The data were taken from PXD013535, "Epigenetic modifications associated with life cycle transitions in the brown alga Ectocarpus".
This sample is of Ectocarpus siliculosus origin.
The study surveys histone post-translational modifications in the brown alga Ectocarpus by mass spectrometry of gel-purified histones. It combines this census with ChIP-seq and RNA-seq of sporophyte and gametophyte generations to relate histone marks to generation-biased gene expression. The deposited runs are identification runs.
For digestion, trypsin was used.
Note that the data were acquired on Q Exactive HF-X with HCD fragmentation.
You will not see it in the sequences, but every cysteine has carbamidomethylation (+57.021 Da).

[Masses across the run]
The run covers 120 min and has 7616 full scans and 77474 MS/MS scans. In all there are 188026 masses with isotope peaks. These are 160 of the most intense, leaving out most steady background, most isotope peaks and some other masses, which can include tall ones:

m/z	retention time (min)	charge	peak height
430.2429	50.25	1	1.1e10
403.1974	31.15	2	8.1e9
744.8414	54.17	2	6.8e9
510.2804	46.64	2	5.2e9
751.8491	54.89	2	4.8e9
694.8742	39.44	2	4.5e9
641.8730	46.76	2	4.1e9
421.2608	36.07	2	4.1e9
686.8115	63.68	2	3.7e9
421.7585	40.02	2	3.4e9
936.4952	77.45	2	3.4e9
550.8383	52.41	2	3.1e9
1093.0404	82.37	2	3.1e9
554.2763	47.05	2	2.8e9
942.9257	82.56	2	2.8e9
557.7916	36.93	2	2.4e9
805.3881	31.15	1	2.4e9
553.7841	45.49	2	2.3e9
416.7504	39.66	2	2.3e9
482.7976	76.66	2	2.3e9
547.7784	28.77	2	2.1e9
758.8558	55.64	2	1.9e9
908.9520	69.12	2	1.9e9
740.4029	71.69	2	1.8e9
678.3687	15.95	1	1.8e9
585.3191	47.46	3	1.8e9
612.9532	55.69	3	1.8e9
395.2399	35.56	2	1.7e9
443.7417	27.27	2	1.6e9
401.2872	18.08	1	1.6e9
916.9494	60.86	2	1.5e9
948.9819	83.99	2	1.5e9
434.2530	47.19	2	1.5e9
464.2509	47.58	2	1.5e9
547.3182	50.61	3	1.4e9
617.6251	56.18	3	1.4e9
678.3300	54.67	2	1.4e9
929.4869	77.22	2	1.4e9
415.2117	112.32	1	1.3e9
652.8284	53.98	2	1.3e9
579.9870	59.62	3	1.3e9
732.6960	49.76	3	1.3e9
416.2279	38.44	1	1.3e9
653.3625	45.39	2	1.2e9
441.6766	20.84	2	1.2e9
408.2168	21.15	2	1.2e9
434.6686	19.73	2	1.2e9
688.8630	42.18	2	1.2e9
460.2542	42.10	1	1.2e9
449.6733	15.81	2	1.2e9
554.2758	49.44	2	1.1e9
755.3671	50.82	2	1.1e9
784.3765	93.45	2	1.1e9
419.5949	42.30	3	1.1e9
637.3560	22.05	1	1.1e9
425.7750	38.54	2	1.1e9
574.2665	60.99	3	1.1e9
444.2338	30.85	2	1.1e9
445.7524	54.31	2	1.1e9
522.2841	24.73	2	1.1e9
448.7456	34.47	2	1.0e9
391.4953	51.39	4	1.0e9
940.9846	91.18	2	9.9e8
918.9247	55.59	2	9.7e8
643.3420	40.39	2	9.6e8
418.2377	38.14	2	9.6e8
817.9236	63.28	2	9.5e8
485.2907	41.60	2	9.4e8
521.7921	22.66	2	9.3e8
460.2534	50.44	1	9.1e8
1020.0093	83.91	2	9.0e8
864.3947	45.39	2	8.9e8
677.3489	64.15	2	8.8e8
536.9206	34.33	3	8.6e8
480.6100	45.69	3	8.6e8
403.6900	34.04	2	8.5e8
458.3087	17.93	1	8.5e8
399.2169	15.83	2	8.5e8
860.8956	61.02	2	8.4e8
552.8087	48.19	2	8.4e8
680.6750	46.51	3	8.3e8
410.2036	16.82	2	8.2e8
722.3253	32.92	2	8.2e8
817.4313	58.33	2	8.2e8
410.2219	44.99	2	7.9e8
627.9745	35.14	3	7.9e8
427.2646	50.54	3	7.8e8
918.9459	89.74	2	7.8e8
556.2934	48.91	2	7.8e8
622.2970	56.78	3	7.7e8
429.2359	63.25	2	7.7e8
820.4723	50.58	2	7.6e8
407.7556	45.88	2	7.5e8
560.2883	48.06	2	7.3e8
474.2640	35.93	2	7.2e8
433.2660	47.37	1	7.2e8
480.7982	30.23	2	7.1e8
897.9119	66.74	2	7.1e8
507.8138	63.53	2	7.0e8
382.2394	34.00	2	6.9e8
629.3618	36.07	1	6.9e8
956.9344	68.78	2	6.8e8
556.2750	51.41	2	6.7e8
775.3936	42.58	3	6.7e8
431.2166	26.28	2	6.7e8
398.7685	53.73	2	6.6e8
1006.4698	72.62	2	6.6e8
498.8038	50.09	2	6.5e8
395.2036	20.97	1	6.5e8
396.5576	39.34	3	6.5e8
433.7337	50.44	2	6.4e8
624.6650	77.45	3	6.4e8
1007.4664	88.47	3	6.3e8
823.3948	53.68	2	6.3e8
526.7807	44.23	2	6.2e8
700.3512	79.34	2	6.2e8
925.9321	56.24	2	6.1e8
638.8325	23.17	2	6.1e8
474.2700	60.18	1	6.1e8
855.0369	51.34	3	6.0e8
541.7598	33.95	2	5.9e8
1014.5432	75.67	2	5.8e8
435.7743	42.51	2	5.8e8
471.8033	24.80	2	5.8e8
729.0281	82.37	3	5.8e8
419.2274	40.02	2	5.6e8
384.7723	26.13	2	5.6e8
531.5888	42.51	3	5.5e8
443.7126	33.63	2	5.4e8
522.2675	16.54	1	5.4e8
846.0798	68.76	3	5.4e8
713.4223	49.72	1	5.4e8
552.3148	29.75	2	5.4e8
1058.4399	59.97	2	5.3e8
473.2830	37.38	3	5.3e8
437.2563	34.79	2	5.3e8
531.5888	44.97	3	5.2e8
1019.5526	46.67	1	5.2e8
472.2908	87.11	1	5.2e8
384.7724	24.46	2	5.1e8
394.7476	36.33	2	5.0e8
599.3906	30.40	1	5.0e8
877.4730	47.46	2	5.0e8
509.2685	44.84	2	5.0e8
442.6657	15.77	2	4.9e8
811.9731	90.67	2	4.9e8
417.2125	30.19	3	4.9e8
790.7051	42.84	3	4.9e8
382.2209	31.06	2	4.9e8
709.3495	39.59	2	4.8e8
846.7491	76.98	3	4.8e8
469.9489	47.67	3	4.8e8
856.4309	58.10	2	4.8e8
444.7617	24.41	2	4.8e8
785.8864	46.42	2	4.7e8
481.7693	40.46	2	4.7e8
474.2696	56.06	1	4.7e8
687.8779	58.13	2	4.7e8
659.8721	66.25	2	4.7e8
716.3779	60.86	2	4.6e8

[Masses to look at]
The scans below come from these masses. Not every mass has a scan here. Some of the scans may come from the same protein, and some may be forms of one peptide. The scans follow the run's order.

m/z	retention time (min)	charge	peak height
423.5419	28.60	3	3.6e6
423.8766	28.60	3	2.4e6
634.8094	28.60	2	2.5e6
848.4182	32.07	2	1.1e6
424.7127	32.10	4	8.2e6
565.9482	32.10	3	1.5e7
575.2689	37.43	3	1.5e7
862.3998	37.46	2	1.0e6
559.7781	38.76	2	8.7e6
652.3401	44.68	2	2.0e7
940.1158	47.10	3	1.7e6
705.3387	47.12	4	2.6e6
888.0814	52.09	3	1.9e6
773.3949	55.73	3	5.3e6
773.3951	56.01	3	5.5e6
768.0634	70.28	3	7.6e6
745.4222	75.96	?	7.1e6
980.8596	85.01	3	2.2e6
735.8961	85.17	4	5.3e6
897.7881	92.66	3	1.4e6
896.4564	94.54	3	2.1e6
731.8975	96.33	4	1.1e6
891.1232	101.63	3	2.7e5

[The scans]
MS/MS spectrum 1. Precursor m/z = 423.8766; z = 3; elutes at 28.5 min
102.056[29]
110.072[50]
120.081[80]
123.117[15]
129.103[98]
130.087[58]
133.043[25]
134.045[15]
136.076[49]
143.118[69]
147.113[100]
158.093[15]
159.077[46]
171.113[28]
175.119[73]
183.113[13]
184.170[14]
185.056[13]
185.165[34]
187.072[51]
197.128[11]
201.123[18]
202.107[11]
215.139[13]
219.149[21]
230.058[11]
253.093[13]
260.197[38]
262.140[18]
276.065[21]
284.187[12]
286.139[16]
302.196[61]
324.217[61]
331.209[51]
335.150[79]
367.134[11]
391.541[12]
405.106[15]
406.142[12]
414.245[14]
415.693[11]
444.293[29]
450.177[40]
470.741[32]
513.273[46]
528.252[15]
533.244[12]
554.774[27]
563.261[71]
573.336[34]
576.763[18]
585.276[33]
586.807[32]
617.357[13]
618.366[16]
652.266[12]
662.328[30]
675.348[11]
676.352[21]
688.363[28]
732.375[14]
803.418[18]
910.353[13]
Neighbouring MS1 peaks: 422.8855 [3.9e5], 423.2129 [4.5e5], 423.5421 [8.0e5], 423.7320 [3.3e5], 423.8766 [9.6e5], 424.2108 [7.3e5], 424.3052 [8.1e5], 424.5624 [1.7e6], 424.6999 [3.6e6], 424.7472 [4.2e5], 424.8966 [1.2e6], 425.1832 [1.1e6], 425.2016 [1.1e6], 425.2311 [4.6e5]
Possible identities:
1. VNDHADVEELK as its M+1 isotope (prob. 0.99)
Source protein: ornithine carbamoyltransferase (OTC, D8LLH5)
Ion assignments: y1 = 147.113, y2 = 260.197, y5 = 617.357, y6 = 732.375, y7 = 803.418, y8^2 = 470.741, y9^2 = 528.252, y10^2 = 585.276, b6 = 652.266, y1-18 = 129.103, y1-17 = 130.087, y10-17^2 = 576.763, internal ADV = 286.139, internal NDH = 367.134, imm(E) = 102.056, imm(H) = 110.072

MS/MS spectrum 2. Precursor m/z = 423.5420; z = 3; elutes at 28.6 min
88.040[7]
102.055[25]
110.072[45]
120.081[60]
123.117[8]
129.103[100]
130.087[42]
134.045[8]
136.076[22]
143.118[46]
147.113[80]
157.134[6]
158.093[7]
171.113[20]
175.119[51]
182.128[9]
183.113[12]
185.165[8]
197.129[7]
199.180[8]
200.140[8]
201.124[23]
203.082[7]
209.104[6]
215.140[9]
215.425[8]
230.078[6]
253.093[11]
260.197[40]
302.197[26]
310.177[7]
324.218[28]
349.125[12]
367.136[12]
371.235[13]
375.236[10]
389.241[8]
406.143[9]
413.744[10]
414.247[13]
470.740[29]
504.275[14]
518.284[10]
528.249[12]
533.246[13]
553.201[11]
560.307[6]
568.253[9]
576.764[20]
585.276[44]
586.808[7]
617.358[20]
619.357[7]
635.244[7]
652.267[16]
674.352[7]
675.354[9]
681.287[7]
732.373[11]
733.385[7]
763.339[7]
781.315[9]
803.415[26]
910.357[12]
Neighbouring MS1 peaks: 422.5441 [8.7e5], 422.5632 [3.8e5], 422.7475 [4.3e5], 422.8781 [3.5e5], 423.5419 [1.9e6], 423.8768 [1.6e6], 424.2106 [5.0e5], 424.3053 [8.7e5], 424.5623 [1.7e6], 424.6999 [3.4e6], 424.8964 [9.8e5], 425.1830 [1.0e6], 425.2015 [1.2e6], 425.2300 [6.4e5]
Possible identities:
1. VNDHADVEELK (prob. 0.99)
Source protein: ornithine carbamoyltransferase (OTC, D8LLH5)
Ion assignments: y1 = 147.113, y2 = 260.197, y3 = 389.241, y4 = 518.284, y5 = 617.358, y6 = 732.373, y7 = 803.415, y8^2 = 470.740, y9^2 = 528.249, y10^2 = 585.276, b6 = 652.267, y1-18 = 129.103, y1-17 = 130.087, y3-18 = 371.235, y10-17^2 = 576.764, b6-17 = 635.244, internal NDH = 367.136, imm(D) = 88.040, imm(E) = 102.055, imm(H) = 110.072

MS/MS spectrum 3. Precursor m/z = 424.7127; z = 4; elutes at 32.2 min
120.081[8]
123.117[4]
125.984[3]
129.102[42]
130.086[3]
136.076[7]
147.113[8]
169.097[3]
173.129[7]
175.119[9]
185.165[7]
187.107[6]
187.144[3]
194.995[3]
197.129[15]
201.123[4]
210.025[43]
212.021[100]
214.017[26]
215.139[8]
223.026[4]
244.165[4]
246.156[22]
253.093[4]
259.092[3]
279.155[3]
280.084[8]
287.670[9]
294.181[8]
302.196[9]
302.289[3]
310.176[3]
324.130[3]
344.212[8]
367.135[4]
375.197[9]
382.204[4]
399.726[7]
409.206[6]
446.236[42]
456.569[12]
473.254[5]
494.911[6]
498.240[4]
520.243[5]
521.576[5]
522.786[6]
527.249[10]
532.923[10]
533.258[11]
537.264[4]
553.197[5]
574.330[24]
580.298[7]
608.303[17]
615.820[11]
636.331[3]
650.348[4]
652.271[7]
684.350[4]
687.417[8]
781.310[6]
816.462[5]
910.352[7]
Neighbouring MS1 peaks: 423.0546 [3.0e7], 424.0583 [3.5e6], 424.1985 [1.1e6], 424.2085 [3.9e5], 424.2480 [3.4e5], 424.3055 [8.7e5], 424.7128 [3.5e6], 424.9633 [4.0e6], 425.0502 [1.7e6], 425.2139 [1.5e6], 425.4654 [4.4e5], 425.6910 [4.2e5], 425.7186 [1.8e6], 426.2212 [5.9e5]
Compared with scan 2, the neutral mass is about 427.22 Da heavier. Shared peaks include scan 2's b6. Moved by the same mass, divided by the ion's charge: scan 2's y1 to 574.330 (y5 here), y2 to 687.417 (y6 here), y3 to 816.462 (y7 here), y8^2 to 684.350 (y12^2 here).
Possible identities:
1. VNDHADVEELKAEAR (prob. 0.99)
Source protein: ornithine carbamoyltransferase (OTC, D8LLH5)
Ion assignments: y1 = 175.119, y2 = 246.156, y3 = 375.197, y4 = 446.236, y5 = 574.330, y5^2 = 287.670, y6 = 687.417, y6^2 = 344.212, y7 = 816.462, y8^2 = 473.254, y9^2 = 522.786, y10^2 = 580.298, y11^2 = 615.820, y12^2 = 684.350, y12^3 = 456.569, y13^3 = 494.911, y14^3 = 532.923, b6 = 652.271, y5-17^2 = 279.155, y7-18^2 = 399.726, internal DHA = 324.130, internal NDH = 367.135, y14^3+i = 533.258

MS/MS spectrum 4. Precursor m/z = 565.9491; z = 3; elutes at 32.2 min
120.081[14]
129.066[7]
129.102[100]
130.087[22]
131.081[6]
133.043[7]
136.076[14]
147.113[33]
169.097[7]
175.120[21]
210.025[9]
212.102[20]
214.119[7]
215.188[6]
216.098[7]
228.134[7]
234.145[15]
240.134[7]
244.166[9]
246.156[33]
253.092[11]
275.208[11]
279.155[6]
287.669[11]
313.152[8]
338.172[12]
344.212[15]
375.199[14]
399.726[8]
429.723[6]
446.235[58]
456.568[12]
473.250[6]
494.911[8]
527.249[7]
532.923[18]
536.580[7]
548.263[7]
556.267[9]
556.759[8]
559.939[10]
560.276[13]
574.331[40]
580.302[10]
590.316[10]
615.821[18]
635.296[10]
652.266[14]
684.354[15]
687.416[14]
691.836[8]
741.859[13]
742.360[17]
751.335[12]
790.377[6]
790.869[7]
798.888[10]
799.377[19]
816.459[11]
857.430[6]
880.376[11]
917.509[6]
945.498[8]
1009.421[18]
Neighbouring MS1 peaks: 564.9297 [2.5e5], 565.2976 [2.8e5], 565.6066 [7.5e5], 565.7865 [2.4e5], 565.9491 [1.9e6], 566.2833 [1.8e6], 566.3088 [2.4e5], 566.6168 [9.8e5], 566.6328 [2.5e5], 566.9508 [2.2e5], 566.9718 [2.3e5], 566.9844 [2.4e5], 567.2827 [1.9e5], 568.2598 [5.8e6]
The same neutral mass as scan 3, at another charge and at about the same time. Shared peaks include scan 3's y7, y8^2, y10^2, y11^2, y12^2, y12^3, y13^3 and y14^3.
Possible identities:
1. VNDHADVEELKAEAR (prob. 0.99)
Source protein: ornithine carbamoyltransferase (OTC, D8LLH5)
Ion assignments: y1 = 175.120, y2 = 246.156, y3 = 375.199, y4 = 446.235, y5 = 574.331, y5^2 = 287.669, y6 = 687.416, y6^2 = 344.212, y7 = 816.459, y8 = 945.498, y8^2 = 473.250, y10^2 = 580.302, y11^2 = 615.821, y12^2 = 684.354, y12^3 = 456.568, y13^2 = 741.859, y13^3 = 494.911, y14^2 = 798.888, y14^3 = 532.923, b2 = 214.119, b6 = 652.266, b7 = 751.335, b8 = 880.376, b9 = 1009.421, y5-17^2 = 279.155, y7-18^2 = 399.726, y14-17^2 = 790.377, p-18^3 = 559.939, p-17^3 = 560.276, internal DH = 253.092, y13^2+i = 742.360

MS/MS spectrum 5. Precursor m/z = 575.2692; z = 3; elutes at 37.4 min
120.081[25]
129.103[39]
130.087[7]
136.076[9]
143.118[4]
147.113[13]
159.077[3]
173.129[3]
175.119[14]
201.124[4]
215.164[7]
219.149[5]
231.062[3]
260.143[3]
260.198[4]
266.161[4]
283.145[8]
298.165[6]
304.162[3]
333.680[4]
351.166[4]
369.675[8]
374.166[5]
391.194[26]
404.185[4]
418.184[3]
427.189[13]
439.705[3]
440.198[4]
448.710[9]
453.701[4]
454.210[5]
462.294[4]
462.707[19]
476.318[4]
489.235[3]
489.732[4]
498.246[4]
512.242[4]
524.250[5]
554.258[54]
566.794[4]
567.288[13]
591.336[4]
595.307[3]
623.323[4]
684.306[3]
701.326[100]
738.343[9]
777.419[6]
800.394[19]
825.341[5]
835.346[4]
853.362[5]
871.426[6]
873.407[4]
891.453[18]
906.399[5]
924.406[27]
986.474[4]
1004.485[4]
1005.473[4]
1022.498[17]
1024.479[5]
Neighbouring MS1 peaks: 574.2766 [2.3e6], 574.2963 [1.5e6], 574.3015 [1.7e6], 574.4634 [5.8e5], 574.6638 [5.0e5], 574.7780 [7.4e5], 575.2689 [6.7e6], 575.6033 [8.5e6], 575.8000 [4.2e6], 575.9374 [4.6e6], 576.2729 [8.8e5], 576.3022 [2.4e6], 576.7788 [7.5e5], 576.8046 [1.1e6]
Possible identities:
1. HKEEVDDAVFYSER (prob. 0.99)
Source protein: ornithine carbamoyltransferase (OTC, D8LLH5)
Ion assignments: y1 = 175.119, y2 = 304.162, y3 = 391.194, y4 = 554.258, y5 = 701.326, y5^2 = 351.166, y6 = 800.394, y7 = 871.426, b2 = 266.161, b4 = 524.250, b6 = 738.343, b6^2 = 369.675, b7 = 853.362, b7^2 = 427.189, b8 = 924.406, b8^2 = 462.707, b9^2 = 512.242, y3-17 = 374.166, y5-17 = 684.306, b7-18^2 = 418.184, b8-18 = 906.399, b8-18^2 = 453.701, b9-18 = 1005.473, internal DD = 231.062, imm(F) = 120.081, imm(Y) = 136.076
Apparently also in the isolation window: KMNWETTLK [z=2] - y1 = 147.113, b2 = 260.143, y2 = 260.198, y4 = 462.294, y5 = 591.336, y6 = 777.419, y7 = 891.453, b8 = 1004.485, y8 = 1022.498

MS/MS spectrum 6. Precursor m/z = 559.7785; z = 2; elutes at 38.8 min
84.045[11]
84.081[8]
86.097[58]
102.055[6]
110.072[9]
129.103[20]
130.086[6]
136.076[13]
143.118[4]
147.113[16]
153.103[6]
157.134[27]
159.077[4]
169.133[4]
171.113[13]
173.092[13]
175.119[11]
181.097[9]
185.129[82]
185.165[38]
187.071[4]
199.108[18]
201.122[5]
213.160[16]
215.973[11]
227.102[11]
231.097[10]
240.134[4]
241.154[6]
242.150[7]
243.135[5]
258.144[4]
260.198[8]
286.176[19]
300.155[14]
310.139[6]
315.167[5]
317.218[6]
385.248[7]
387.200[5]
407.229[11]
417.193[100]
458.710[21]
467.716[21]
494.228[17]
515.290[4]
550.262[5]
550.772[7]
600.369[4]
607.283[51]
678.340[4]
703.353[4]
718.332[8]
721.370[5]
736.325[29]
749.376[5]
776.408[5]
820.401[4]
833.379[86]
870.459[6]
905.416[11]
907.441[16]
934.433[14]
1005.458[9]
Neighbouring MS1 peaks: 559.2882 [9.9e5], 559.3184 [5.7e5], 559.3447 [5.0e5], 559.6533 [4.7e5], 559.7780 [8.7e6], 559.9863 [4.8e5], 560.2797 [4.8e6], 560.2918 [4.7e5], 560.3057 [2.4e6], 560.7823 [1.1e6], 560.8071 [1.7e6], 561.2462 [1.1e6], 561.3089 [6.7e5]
Possible identities:
1. IATPEGYRPD (prob. 0.99)
Source protein: ornithine carbamoyltransferase (OTC, D8LLH5)
Ion assignments: y2 = 231.097, y3 = 387.200, y4 = 550.262, y5 = 607.283, y6 = 736.325, y7 = 833.379, y7^2 = 417.193, y8 = 934.433, y8^2 = 467.716, y9 = 1005.458, b2 = 185.129, b3 = 286.176, y8-18^2 = 458.710, y9-18^2 = 494.228, a2 = 157.134, p-18^2 = 550.772, internal EG-28 = 159.077, internal TP-28 = 171.113, internal AT = 173.092, internal TP-18 = 181.097, internal EG = 187.071, internal TP = 199.108, internal PE = 227.102, imm(E-18) = 84.045, imm(L/I) = 86.097, imm(E) = 102.055, imm(Y) = 136.076

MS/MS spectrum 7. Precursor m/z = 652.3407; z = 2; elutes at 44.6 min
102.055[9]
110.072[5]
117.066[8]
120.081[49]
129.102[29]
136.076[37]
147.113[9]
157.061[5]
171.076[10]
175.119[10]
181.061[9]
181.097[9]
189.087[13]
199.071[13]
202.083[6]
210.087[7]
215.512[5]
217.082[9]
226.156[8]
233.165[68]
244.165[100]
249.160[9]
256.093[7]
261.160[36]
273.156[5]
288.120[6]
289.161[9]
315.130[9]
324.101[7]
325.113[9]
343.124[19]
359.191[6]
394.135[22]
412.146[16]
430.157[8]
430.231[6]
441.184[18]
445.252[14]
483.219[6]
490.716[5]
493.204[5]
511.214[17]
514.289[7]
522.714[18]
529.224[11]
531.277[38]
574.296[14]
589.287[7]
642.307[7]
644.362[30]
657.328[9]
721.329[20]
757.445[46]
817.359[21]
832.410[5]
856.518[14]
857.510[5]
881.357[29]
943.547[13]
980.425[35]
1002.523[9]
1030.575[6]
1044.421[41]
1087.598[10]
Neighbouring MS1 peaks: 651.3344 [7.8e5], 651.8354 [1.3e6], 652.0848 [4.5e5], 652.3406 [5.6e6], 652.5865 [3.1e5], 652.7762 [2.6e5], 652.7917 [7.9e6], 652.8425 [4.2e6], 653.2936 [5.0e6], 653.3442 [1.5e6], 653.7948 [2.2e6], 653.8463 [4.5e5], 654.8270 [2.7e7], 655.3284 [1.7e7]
Possible identities:
1. ESGSSVLITADPK (prob. 0.99)
Source protein: ornithine carbamoyltransferase (OTC, D8LLH5)
Ion assignments: y1 = 147.113, y2 = 244.165, y3 = 359.191, y4 = 430.231, y5 = 531.277, y6 = 644.362, y7 = 757.445, y8 = 856.518, y9 = 943.547, y10 = 1030.575, y11 = 1087.598, b2 = 217.082, y1-18 = 129.102, y2-18 = 226.156, b2-18 = 199.071, b3-18 = 256.093, b4-18 = 343.124, b5-18 = 430.157, b6-18 = 529.224, b7-18 = 642.307, a1 = 102.055, a2 = 189.087, internal TAD = 288.120
Apparently also in the isolation window: FLYCM[+15.9949]EGVNR [z=2] - y1 = 175.119, b2 = 261.160, y2 = 289.161, y4 = 445.252, y5 = 574.296, y6 = 721.329, y7 = 881.357, y8 = 1044.421

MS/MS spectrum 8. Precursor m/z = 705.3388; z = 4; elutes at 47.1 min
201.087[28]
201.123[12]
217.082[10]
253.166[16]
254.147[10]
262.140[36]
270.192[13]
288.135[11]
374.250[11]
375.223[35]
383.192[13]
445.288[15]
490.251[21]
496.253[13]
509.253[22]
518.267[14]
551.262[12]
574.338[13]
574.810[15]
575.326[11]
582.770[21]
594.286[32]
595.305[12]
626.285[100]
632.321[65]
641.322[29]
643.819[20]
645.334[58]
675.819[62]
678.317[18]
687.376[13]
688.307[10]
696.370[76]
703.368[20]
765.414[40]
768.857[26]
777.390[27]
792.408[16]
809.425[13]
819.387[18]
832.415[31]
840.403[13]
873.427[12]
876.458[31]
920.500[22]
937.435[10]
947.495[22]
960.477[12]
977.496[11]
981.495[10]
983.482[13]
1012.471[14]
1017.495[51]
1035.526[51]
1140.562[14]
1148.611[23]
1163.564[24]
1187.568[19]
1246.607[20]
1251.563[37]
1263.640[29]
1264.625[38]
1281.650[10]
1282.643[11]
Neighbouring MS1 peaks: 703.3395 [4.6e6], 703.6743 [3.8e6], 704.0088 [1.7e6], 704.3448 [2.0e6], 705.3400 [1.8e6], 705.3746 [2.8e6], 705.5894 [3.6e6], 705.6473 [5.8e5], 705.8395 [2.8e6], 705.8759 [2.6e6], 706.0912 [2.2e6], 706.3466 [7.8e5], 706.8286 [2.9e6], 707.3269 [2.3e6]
Possible identities:
1. EAVTGTHVVATDTWVSM[+15.9949]GQEEEAAKR (prob. 0.99)
Source protein: ornithine carbamoyltransferase (OTC, D8LLH5)
Ion assignments: y3 = 374.250, y4 = 445.288, y5 = 574.338, y6 = 703.368, y7 = 832.415, y8 = 960.477, y9 = 1017.495, y9^2 = 509.253, y10^2 = 582.770, y11 = 1251.563, y11^2 = 626.285, y12^2 = 675.819, y13^2 = 768.857, y14^2 = 819.387, y18^2 = 1012.471, y23^3 = 840.403, y24^3 = 873.427, b2 = 201.087, b13 = 1282.643, y11-64 = 1187.568, y11-64^2 = 594.286, y12-64^2 = 643.819, b4-18 = 383.192, b7-18 = 678.317, b8-18 = 777.390, b9-18 = 876.458, b10-18 = 947.495, b12-18 = 1163.564, b13-18 = 1264.625, internal VT = 201.123, internal TD = 217.082, internal TW = 288.135
Apparently also in the isolation window: IRYPDFKDLDK [z=2] - y2 = 262.140, b2 = 270.192, y3 = 375.223, y4 = 490.251, b5 = 645.334, y6 = 765.414, b6 = 792.408, b7 = 920.500, y8 = 977.496, b8 = 1035.526, y9 = 1140.562, b9 = 1148.611, b10 = 1263.640

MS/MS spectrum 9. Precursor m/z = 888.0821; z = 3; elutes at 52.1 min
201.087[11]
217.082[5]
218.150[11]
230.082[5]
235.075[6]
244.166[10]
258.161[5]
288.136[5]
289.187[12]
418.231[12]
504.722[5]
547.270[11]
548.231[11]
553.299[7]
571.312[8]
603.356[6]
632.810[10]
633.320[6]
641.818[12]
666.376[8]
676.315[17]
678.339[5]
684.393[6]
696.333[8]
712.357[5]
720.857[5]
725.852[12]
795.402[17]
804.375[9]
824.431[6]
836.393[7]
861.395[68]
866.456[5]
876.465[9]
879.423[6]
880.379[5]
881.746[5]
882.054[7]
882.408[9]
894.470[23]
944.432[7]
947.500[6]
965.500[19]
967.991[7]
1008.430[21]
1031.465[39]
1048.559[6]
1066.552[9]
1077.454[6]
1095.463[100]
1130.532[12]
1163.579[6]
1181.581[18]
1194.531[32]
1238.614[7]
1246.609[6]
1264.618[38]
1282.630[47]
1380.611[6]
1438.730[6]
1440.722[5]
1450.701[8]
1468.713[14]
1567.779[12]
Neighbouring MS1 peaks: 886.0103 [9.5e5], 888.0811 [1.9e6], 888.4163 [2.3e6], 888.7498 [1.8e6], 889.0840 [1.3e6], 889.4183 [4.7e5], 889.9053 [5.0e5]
Against scan 8, the neutral mass is about 156.10 Da lighter. Shared peaks include that scan's b2 and b13. Moved by the same mass: that scan's y3 to 218.150 (y2 here), y4 to 289.187 (y3 here), y5 to 418.231 (y4 here), y6 to 547.270 (y5 here), y7 to 676.315 (y6 here).
Possible identities:
1. EAVTGTHVVATDTWVSM[+15.9949]GQEEEAAK (prob. 0.99)
Source protein: ornithine carbamoyltransferase (OTC, D8LLH5)
Ion assignments: y2 = 218.150, y3 = 289.187, y4 = 418.231, y5 = 547.270, y6 = 676.315, y7 = 804.375, y8 = 861.395, y9 = 1008.430, y9^2 = 504.722, y10 = 1095.463, y10^2 = 548.231, y11 = 1194.531, y12 = 1380.611, b2 = 201.087, b7 = 696.333, b8 = 795.402, b9 = 894.470, b10 = 965.500, b11 = 1066.552, b12 = 1181.581, b13 = 1282.630, b13^2 = 641.818, b14 = 1468.713, b15 = 1567.779, y9-64 = 944.432, y10-64 = 1031.465, y10-18 = 1077.454, y11-64 = 1130.532, b9-18 = 876.465, b10-18 = 947.500, b12-18 = 1163.579, b13-18 = 1264.618, b13-18^2 = 632.810, b14-18 = 1450.701, b14-18^2 = 725.852, a14 = 1440.722, p-17^3 = 882.408, internal TD = 217.082, internal SM[+15.9949] = 235.075, internal TW = 288.136

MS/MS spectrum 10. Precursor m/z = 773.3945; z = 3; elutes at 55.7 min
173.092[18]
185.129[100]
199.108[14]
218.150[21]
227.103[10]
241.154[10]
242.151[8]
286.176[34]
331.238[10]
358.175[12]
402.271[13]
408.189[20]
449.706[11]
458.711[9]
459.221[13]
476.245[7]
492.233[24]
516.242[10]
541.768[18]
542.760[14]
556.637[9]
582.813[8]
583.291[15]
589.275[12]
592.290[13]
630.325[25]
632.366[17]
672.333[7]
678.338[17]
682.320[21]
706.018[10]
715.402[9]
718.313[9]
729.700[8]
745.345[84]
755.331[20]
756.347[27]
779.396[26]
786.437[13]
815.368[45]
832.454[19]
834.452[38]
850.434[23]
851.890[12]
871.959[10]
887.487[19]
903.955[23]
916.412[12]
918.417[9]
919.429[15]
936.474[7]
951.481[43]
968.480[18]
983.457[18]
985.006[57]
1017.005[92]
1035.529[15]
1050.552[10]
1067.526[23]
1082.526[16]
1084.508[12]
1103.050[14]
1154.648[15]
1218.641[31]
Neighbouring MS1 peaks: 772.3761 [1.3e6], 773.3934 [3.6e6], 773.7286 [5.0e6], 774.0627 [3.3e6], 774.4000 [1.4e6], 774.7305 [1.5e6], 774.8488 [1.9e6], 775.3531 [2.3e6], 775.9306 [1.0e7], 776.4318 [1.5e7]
Against scan 6, this peptide measures about 1199.62 Da heavier. The peaks in common include that scan's b2 and b3. Shifted by that mass, divided by the ion's charge: that scan's y7^2 to 1017.005 (y19^2 here), y8^2 to 1067.526 (y20^2 here).
Possible identities:
1. IATPEGYRPDPAVTAM[+15.9949]TEALAK (prob. 0.99)
Source protein: ornithine carbamoyltransferase (OTC, D8LLH5)
Ion assignments: y2 = 218.150, y3 = 331.238, y4 = 402.271, y6 = 632.366, y7 = 779.396, y8 = 850.434, y9 = 951.481, y9^2 = 476.245, y10 = 1050.552, y12 = 1218.641, y17^2 = 903.955, y18^2 = 968.480, y19^2 = 1017.005, y19^3 = 678.338, y20^2 = 1067.526, y21^2 = 1103.050, b2 = 185.129, b3 = 286.176, y7-64 = 715.402, y8-64 = 786.437, y9-64 = 887.487, y12-64 = 1154.648, y17-64^2 = 871.959, y18-64^2 = 936.474, y19-64^2 = 985.006, y20-64^2 = 1035.529, b10-18 = 1082.526, b10-18^2 = 541.768, internal AT = 173.092, internal TP = 199.108, internal PE = 227.103

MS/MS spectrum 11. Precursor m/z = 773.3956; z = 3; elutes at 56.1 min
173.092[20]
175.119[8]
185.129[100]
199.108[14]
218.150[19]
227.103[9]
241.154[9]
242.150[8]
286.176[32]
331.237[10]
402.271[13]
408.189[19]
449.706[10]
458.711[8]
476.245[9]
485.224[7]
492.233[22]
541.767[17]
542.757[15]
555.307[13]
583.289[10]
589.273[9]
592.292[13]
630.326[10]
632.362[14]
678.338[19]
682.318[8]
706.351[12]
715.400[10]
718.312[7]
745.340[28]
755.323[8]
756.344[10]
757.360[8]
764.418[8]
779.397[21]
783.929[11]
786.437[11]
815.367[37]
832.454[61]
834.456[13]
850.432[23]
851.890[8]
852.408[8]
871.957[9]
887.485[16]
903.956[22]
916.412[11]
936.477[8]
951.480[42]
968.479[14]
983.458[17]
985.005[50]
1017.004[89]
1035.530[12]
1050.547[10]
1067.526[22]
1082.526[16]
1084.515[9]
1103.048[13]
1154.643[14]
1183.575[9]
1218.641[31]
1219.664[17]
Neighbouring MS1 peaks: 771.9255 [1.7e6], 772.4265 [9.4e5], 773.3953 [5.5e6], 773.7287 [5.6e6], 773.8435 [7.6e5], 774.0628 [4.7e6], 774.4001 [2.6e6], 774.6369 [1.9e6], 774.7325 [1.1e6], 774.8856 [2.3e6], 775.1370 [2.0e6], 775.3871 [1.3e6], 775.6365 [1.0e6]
The same precursor as scan 10 and at about the same time. The peaks in common include scan 10's y10, y12, y17^2, y18^2, y19^2, y19^3, y20^2 and y21^2.
Possible identities:
1. IATPEGYRPDPAVTAM[+15.9949]TEALAK (prob. 0.99)
Source protein: ornithine carbamoyltransferase (OTC, D8LLH5)
Ion assignments: y2 = 218.150, y3 = 331.237, y4 = 402.271, y6 = 632.362, y7 = 779.397, y8 = 850.432, y9 = 951.480, y9^2 = 476.245, y10 = 1050.547, y12 = 1218.641, y17^2 = 903.956, y18^2 = 968.479, y19^2 = 1017.004, y19^3 = 678.338, y20^2 = 1067.526, y21^2 = 1103.048, b2 = 185.129, b3 = 286.176, y7-64 = 715.400, y8-64 = 786.437, y9-64 = 887.485, y12-64 = 1154.643, y17-64^2 = 871.957, y18-64^2 = 936.477, y19-64^2 = 985.005, y20-64^2 = 1035.530, b10-18 = 1082.526, b10-18^2 = 541.767, internal AT = 173.092, internal TP = 199.108, internal PE = 227.103

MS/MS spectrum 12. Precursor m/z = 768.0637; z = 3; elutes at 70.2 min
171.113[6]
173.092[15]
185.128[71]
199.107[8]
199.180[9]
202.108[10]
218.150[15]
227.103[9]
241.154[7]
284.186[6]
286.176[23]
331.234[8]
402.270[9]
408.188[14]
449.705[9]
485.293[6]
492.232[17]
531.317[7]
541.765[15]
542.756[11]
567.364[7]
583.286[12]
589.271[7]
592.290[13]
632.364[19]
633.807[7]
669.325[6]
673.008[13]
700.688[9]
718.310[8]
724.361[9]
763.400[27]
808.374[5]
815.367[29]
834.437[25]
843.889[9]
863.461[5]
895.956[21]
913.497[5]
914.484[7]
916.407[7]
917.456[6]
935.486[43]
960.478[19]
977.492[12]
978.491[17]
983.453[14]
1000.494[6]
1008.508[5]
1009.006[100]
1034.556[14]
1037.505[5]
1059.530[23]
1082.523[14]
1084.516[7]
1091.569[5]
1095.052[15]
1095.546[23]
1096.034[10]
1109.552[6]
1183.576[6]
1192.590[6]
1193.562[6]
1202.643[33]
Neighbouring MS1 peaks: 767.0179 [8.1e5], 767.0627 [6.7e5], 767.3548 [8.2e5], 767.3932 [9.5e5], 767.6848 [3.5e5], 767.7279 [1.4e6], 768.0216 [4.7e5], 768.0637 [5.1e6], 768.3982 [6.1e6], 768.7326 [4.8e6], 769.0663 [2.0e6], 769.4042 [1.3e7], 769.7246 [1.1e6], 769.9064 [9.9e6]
Against scan 10, the neutral mass is about 15.99 Da lighter. The peaks in common include scan 10's b2, b3, y2, y3, y4 and y6. Moved by the same mass: scan 10's y7 to 763.400, y8 to 834.437, y9 to 935.486, y10 to 1034.556, y12 to 1202.643.
Possible identities:
1. IATPEGYRPDPAVTAMTEALAK (prob. 0.99)
Source protein: ornithine carbamoyltransferase (OTC, D8LLH5)
Ion assignments: y2 = 218.150, y3 = 331.234, y4 = 402.270, y5 = 531.317, y6 = 632.364, y7 = 763.400, y8 = 834.437, y9 = 935.486, y10 = 1034.556, y12 = 1202.643, y17^2 = 895.956, y18^2 = 960.478, y19^2 = 1009.006, y19^3 = 673.008, y20^2 = 1059.530, y21^2 = 1095.052, b2 = 185.128, b3 = 286.176, y19-17^2 = 1000.494, b10-18 = 1082.523, b10-18^2 = 541.765, internal AV = 171.113, internal AT = 173.092, internal TP = 199.107, internal PE = 227.103, y21^2+i = 1095.546

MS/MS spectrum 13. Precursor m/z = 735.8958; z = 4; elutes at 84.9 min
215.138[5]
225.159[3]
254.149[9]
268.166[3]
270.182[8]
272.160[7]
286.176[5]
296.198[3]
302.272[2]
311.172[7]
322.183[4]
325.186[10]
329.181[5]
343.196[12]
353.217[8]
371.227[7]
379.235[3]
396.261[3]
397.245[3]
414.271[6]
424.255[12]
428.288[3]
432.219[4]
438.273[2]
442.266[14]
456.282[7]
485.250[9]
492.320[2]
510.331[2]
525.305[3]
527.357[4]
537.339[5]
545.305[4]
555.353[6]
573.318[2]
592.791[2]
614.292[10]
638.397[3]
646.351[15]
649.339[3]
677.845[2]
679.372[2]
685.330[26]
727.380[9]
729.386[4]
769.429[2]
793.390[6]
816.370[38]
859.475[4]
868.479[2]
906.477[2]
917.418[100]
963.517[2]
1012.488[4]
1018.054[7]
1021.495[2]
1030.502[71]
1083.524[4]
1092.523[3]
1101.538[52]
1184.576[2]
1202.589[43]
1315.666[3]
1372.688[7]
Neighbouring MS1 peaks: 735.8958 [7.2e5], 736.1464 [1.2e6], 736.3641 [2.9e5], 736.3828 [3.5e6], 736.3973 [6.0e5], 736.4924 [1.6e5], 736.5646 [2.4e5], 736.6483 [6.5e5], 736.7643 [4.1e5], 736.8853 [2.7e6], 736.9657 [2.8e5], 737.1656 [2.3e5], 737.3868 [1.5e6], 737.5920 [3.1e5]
Possible identities:
1. VPVINALSDLHHPLQTLADLM[+15.9949]TIQER (prob. 0.90)
Source protein: ornithine carbamoyltransferase (OTC, D8LLH5)
Ion assignments: y3 = 432.219, y4 = 545.305, y5 = 646.351, y6 = 793.390, y7 = 906.477, y8 = 1021.495, y9 = 1092.523, b3 = 296.198, b16^2 = 868.479, b19^2 = 1018.054, y6-64 = 729.386, b16-18^2 = 859.475

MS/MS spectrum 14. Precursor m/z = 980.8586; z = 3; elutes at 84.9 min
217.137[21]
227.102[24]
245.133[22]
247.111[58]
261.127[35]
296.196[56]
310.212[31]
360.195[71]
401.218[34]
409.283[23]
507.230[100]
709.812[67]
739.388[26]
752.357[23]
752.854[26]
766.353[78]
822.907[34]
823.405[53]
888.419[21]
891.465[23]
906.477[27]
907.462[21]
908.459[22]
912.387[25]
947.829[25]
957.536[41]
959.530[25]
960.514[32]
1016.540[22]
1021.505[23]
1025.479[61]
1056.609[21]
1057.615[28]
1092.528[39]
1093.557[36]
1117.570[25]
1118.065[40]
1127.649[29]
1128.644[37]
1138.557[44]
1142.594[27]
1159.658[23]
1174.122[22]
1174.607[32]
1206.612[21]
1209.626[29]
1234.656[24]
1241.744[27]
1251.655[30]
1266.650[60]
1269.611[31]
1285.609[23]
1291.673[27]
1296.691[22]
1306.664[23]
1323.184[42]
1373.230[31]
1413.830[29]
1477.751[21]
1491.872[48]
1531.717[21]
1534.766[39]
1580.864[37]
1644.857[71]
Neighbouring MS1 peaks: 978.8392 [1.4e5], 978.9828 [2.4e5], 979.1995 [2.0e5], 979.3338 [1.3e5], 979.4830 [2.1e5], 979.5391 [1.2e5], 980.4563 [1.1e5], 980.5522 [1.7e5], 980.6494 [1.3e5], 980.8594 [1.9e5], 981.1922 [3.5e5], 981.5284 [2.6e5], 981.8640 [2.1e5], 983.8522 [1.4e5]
The same neutral mass as scan 13, at another charge and at about the same time. Shared peaks include scan 13's b3, y7, y8 and y9.
Possible identities:
1. VPVINALSDLHHPLQTLADLM[+15.9949]TIQER (prob. 0.90)
Source protein: ornithine carbamoyltransferase (OTC, D8LLH5)
Ion assignments: y7 = 906.477, y8 = 1021.505, y9 = 1092.528, y11 = 1306.664, y14 = 1644.857, y15^2 = 891.465, y17^2 = 1016.540, y19^2 = 1117.570, y20^2 = 1174.122, y21^2 = 1209.626, y22^2 = 1266.650, y23^2 = 1323.184, b3 = 296.196, b4 = 409.283, b11 = 1159.658, b12 = 1296.691, y14-64 = 1580.864, y22-64^2 = 1234.656, p-64^3 = 959.530, internal PVI = 310.212, y19^2+i = 1118.065

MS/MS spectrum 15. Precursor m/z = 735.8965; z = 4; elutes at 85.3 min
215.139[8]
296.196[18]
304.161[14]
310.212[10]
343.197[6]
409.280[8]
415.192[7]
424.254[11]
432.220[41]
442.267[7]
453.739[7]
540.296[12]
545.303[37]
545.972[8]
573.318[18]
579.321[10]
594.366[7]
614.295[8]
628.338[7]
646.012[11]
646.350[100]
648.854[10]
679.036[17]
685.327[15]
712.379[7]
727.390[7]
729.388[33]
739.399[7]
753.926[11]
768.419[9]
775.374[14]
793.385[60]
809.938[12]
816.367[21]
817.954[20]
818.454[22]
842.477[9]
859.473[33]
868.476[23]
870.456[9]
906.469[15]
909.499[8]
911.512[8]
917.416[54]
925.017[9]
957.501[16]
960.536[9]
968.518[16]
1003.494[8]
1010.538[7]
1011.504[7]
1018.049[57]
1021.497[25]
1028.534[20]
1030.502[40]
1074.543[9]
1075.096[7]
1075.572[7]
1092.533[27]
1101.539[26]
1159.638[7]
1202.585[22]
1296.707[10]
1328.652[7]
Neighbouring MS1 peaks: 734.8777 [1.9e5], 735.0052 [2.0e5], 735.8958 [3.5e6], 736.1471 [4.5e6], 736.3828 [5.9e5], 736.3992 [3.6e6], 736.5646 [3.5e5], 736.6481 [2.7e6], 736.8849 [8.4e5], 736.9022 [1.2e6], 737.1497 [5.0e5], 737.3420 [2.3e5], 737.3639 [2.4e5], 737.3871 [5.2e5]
Same precursor as scan 13 and at about the same time. Shared peaks include scan 13's b19^2, y3, y4, y5, y6, y7, y8 and y9.
Possible identities:
1. VPVINALSDLHHPLQTLADLM[+15.9949]TIQER (prob. 0.99)
Source protein: ornithine carbamoyltransferase (OTC, D8LLH5)
Ion assignments: y2 = 304.161, y3 = 432.220, y4 = 545.303, y5 = 646.350, y6 = 793.385, y7 = 906.469, y7^2 = 453.739, y8 = 1021.497, y9 = 1092.533, b3 = 296.196, b4 = 409.280, b6 = 594.366, b9 = 909.499, b11 = 1159.638, b12 = 1296.707, b12^2 = 648.854, b14^2 = 753.926, b15^2 = 817.954, b16^2 = 868.476, b16^3 = 579.321, b17^2 = 925.017, b18^2 = 960.536, b19^2 = 1018.049, b19^3 = 679.036, y3-17 = 415.192, y5-18 = 628.338, y6-64 = 729.388, y6-18 = 775.374, y7-64 = 842.477, y8-64 = 957.501, y8-18 = 1003.494, y9-64 = 1028.534, b16-18^2 = 859.473, internal TL = 215.139, internal PVI = 310.212, internal LQT = 343.197, internal PVIN = 424.254, b15^2+i = 818.454

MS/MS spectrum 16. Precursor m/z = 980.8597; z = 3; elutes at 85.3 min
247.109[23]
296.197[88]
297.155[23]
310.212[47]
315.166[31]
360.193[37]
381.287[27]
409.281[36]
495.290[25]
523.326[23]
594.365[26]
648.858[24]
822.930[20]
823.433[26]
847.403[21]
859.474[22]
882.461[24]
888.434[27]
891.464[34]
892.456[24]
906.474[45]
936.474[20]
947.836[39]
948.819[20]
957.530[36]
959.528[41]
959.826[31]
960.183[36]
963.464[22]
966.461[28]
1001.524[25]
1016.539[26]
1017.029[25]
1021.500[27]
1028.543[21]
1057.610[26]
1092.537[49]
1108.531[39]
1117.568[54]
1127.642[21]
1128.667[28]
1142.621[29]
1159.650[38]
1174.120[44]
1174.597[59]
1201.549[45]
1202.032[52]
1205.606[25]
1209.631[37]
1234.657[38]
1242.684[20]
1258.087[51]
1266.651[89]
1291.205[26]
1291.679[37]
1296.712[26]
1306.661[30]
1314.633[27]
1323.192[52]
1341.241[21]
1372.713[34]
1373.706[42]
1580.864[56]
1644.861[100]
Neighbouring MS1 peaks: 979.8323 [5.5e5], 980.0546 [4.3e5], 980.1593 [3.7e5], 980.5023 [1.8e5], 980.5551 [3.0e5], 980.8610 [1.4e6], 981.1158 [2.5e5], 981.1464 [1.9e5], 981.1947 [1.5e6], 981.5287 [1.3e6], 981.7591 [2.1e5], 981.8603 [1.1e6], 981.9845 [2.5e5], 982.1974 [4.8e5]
The same neutral mass as scan 15, at another charge and at about the same time. The peaks in common include that scan's b4, b6, b11, b12, b12^2, y7, y8 and y9.
Possible identities:
1. VPVINALSDLHHPLQTLADLM[+15.9949]TIQER (prob. 0.99)
Source protein: ornithine carbamoyltransferase (OTC, D8LLH5)
Ion assignments: y7 = 906.474, y8 = 1021.500, y9 = 1092.537, y10 = 1205.606, y11 = 1306.661, y14 = 1644.861, y14^2 = 822.930, y15^2 = 891.464, y17^2 = 1016.539, y19^2 = 1117.568, y20^2 = 1174.120, y21^2 = 1209.631, y22^2 = 1266.651, y23^2 = 1323.192, y24^2 = 1372.713, y25^3 = 947.836, b3 = 296.197, b4 = 409.281, b5 = 523.326, b6 = 594.365, b11 = 1159.650, b12 = 1296.712, b12^2 = 648.858, y5-17^2 = 315.166, y9-64 = 1028.543, y14-64 = 1580.864, y15-18^2 = 882.461, y22-64^2 = 1234.657, b11-17 = 1142.621, b16-18^2 = 859.474, a4 = 381.287, p-64^3 = 959.528, internal PVI = 310.212, internal PVINA = 495.290, y14^2+i = 823.433

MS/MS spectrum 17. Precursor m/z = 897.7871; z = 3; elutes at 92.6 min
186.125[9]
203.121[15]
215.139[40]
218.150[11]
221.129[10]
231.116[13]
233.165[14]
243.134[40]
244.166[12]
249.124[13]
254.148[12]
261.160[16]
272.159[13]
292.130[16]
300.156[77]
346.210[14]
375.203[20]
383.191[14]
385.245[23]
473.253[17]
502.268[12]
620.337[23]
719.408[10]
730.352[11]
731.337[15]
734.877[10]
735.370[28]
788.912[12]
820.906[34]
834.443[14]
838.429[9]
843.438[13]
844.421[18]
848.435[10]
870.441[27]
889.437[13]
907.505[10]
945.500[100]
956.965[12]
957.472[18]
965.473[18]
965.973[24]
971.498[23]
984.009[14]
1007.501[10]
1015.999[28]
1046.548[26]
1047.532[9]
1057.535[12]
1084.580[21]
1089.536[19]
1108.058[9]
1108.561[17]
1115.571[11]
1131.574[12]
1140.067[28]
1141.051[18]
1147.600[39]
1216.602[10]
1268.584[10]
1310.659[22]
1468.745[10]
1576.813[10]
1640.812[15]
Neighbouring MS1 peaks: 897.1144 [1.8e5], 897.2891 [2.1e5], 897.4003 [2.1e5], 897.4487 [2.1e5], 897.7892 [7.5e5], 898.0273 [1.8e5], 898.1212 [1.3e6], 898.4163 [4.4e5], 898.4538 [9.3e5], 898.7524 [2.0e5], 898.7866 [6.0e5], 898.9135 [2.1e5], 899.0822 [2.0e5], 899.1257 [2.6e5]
Possible identities:
1. LEGLTFTW[+3.9949]VGDGNNVLHDLM[+15.9949]LGAAK (prob. 0.90)
Source protein: ornithine carbamoyltransferase (OTC, D8LLH5)
Ion assignments: y2 = 218.150, y4 = 346.210, y7 = 719.408, y8 = 834.443, y9 = 971.498, y10 = 1084.580, y14 = 1468.745, y14^2 = 734.877, y16 = 1640.812, y16^2 = 820.906, y17^2 = 870.441, y18^2 = 965.473, y19^2 = 1015.999, y20^2 = 1089.536, y21^2 = 1140.067, b2 = 243.134, b3 = 300.156, b10 = 1108.561, y9-64 = 907.505, y16-64 = 1576.813, y16-64^2 = 788.912, y18-17^2 = 956.965, y19-64^2 = 984.009, y19-17^2 = 1007.501, y20-64^2 = 1057.535, y21-64^2 = 1108.058, y23-17^2 = 1216.602, a2 = 215.139, a3 = 272.159, internal TF-28 = 221.129, internal TF = 249.124, internal TW[+3.9949] = 292.130, y18-17^2+i = 957.472, y18^2+i = 965.973

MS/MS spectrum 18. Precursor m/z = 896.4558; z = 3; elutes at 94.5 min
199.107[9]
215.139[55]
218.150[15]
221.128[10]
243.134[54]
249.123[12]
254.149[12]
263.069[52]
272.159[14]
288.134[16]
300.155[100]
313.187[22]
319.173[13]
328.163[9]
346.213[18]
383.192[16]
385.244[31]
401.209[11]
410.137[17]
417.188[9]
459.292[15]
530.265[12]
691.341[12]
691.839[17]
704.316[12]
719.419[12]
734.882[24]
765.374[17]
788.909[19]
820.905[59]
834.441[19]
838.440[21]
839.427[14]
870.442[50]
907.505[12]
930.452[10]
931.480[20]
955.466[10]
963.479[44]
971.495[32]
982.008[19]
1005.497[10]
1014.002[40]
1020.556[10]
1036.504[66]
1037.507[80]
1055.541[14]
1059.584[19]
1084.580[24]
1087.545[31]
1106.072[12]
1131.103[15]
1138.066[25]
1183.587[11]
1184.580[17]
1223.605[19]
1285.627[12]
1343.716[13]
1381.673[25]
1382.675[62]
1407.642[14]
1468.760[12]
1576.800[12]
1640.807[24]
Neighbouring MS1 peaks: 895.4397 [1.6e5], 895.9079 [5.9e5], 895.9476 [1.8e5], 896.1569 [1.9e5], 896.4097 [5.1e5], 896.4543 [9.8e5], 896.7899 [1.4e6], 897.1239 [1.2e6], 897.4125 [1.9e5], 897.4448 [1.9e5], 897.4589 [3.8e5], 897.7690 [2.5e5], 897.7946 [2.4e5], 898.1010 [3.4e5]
Compared with scan 17, the neutral mass is about 3.99 Da lighter. Shared peaks include scan 17's y8, y9, y10, y14, y14^2, y16, y16^2 and y17^2. Shifted by that mass, divided by the ion's charge: scan 17's y18^2 to 963.479, y19^2 to 1014.002, y20^2 to 1087.545, y21^2 to 1138.066.
Possible identities:
1. LEGLTFTWVGDGNNVLHDLM[+15.9949]LGAAK (prob. 0.99)
Source protein: ornithine carbamoyltransferase (OTC, D8LLH5)
Ion assignments: y2 = 218.150, y5 = 459.292, y7 = 719.419, y8 = 834.441, y9 = 971.495, y10 = 1084.580, y14 = 1468.760, y14^2 = 734.882, y16 = 1640.807, y16^2 = 820.905, y17^2 = 870.442, y18^2 = 963.479, y19^2 = 1014.002, y20^2 = 1087.545, y21^2 = 1138.066, b2 = 243.134, b3 = 300.155, y9-64 = 907.505, y16-64 = 1576.800, y16-64^2 = 788.909, y17-64^2 = 838.440, y18-64^2 = 931.480, y19-64^2 = 982.008, y19-17^2 = 1005.497, y20-64^2 = 1055.541, a2 = 215.139, a3 = 272.159, internal TF-28 = 221.128, internal TF = 249.123, internal TW = 288.134, internal LGAA = 313.187, internal NNV = 328.163
Apparently also in the isolation window: DM[+15.9949]FPTFPTSLFGDGSR [z=2] - b2 = 263.069, y3 = 319.173, b3 = 410.137, y10 = 1036.504, y13 = 1381.673

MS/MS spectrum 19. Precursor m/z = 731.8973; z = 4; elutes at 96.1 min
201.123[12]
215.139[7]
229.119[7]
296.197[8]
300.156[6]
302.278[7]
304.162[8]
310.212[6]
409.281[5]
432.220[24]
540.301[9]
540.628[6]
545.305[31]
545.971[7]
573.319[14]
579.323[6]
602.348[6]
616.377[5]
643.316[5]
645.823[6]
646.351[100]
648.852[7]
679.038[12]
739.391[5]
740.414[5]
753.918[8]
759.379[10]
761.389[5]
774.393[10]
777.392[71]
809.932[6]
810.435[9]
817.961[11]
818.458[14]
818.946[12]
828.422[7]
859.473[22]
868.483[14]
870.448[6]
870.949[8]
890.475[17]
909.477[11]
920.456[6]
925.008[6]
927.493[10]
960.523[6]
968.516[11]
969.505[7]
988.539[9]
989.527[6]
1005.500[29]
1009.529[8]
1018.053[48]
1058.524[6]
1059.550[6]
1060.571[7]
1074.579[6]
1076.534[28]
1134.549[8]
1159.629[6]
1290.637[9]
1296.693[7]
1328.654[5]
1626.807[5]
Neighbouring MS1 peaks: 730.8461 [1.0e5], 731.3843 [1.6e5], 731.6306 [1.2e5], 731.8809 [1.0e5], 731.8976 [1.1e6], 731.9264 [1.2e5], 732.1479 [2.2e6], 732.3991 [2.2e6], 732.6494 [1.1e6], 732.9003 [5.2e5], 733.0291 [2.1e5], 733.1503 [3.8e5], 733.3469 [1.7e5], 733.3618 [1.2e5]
Compared with scan 14, this peptide measures about 15.99 Da lighter. Shared peaks include scan 14's b3, b4 and b12. Moved by the same mass: scan 14's y7 to 890.475, y8 to 1005.500, y9 to 1076.534.
Possible identities:
1. VPVINALSDLHHPLQTLADLMTIQER (prob. 0.99)
Source protein: ornithine carbamoyltransferase (OTC, D8LLH5)
Ion assignments: y2 = 304.162, y3 = 432.220, y4 = 545.305, y5 = 646.351, y6 = 777.392, y7 = 890.475, y8 = 1005.500, y9 = 1076.534, b3 = 296.197, b4 = 409.281, b11 = 1159.629, b12 = 1296.693, b12^2 = 648.852, b14^2 = 753.918, b15^2 = 817.961, b16^2 = 868.483, b16^3 = 579.323, b17^2 = 925.008, b18^2 = 960.523, b19^2 = 1018.053, b19^3 = 679.038, b20^2 = 1074.579, y6-18 = 759.379, y9-18 = 1058.524, b16-18^2 = 859.473, b19-17^2 = 1009.529, internal LS = 201.123, internal TL = 215.139, internal DL = 229.119, internal LAD = 300.156, internal PVI = 310.212, b15^2+i = 818.458

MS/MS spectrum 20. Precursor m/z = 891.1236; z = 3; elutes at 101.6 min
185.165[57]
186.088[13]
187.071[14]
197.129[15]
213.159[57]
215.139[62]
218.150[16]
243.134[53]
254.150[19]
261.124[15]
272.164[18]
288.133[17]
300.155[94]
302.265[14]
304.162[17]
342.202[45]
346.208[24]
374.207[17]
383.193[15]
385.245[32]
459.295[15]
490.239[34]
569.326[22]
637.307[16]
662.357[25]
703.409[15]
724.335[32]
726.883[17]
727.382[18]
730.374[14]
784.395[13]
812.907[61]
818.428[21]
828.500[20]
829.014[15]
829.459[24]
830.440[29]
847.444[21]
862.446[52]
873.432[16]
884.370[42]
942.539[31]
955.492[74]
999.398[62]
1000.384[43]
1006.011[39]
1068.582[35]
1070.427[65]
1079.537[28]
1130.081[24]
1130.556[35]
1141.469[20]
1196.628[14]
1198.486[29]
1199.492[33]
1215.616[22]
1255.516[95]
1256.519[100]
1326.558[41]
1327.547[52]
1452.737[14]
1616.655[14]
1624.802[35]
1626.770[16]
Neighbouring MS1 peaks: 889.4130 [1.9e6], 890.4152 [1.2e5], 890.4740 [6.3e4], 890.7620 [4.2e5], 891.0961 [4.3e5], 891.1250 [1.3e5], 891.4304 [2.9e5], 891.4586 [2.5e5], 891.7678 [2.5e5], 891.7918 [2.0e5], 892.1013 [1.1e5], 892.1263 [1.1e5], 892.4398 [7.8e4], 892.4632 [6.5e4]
Relative to scan 18, this peptide measures about 16.00 Da lighter. Shared peaks include that scan's b2, b3, y2 and y5. Shifted by that mass: scan 18's y7 to 703.409, y8 to 818.428, y9 to 955.492, y10 to 1068.582, y14 to 1452.737.
Possible identities:
1. LEGLTFTWVGDGNNVLHDLMLGAAK (prob. 0.99)
Source protein: ornithine carbamoyltransferase (OTC, D8LLH5)
Ion assignments: y2 = 218.150, y4 = 346.208, y5 = 459.295, y7 = 703.409, y8 = 818.428, y9 = 955.492, y10 = 1068.582, y14 = 1452.737, y14^2 = 726.883, y15^2 = 784.395, y16 = 1624.802, y16^2 = 812.907, y17^2 = 862.446, y19^2 = 1006.011, y20^2 = 1079.537, b2 = 243.134, b3 = 300.155, a2 = 215.139, a3 = 272.164, y14^2+i = 727.382
Apparently also in the isolation window: VIEINPYLLGTMAGGAADCSFWER [z=3] - b2 = 213.159, y2 = 304.162, b3 = 342.202, y3 = 490.239, b5 = 569.326, y4 = 637.307, y5 = 724.335, y6 = 884.370, y7 = 999.398, y8 = 1070.427, y9 = 1141.469, y10 = 1198.486, y11 = 1255.516

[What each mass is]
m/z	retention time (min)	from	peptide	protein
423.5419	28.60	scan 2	VNDHADVEELK	OTC
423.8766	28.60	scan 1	VNDHADVEELK as its M+1 isotope	OTC
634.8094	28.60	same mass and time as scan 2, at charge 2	VNDHADVEELK	OTC
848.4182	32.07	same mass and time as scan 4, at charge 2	VNDHADVEELKAEAR	OTC
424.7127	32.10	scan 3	VNDHADVEELKAEAR	OTC
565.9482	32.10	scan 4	VNDHADVEELKAEAR	OTC
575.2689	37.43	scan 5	HKEEVDDAVFYSER	OTC
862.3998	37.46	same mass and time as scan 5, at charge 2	HKEEVDDAVFYSER	OTC
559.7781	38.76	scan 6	IATPEGYRPD	OTC
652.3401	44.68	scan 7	ESGSSVLITADPK	OTC
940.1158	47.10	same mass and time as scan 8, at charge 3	EAVTGTHVVATDTWVSM[+15.9949]GQEEEAAKR	OTC
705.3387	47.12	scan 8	EAVTGTHVVATDTWVSM[+15.9949]GQEEEAAKR	OTC
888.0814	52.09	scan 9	EAVTGTHVVATDTWVSM[+15.9949]GQEEEAAK	OTC
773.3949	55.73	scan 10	IATPEGYRPDPAVTAM[+15.9949]TEALAK	OTC
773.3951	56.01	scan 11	IATPEGYRPDPAVTAM[+15.9949]TEALAK	OTC
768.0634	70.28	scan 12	IATPEGYRPDPAVTAMTEALAK	OTC
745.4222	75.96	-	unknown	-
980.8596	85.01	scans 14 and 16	VPVINALSDLHHPLQTLADLM[+15.9949]TIQER	OTC
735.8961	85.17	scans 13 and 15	VPVINALSDLHHPLQTLADLM[+15.9949]TIQER	OTC
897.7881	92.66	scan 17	LEGLTFTW[+3.9949]VGDGNNVLHDLM[+15.9949]LGAAK	OTC
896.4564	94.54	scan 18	LEGLTFTWVGDGNNVLHDLM[+15.9949]LGAAK	OTC
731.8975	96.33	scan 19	VPVINALSDLHHPLQTLADLMTIQER	OTC
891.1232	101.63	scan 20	LEGLTFTWVGDGNNVLHDLMLGAAK	OTC

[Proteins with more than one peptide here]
- Scans 1, 2, 3, 4, 5, 6, 7, 8, 9, 10, 11, 12, 13, 14, 15, 16, 17, 18, 19 and 20: 10 peptides of ornithine carbamoyltransferase (OTC, D8LLH5). These scans cover residues 118-158, 162-186, 193-253 and 283-296 of its 320 residues.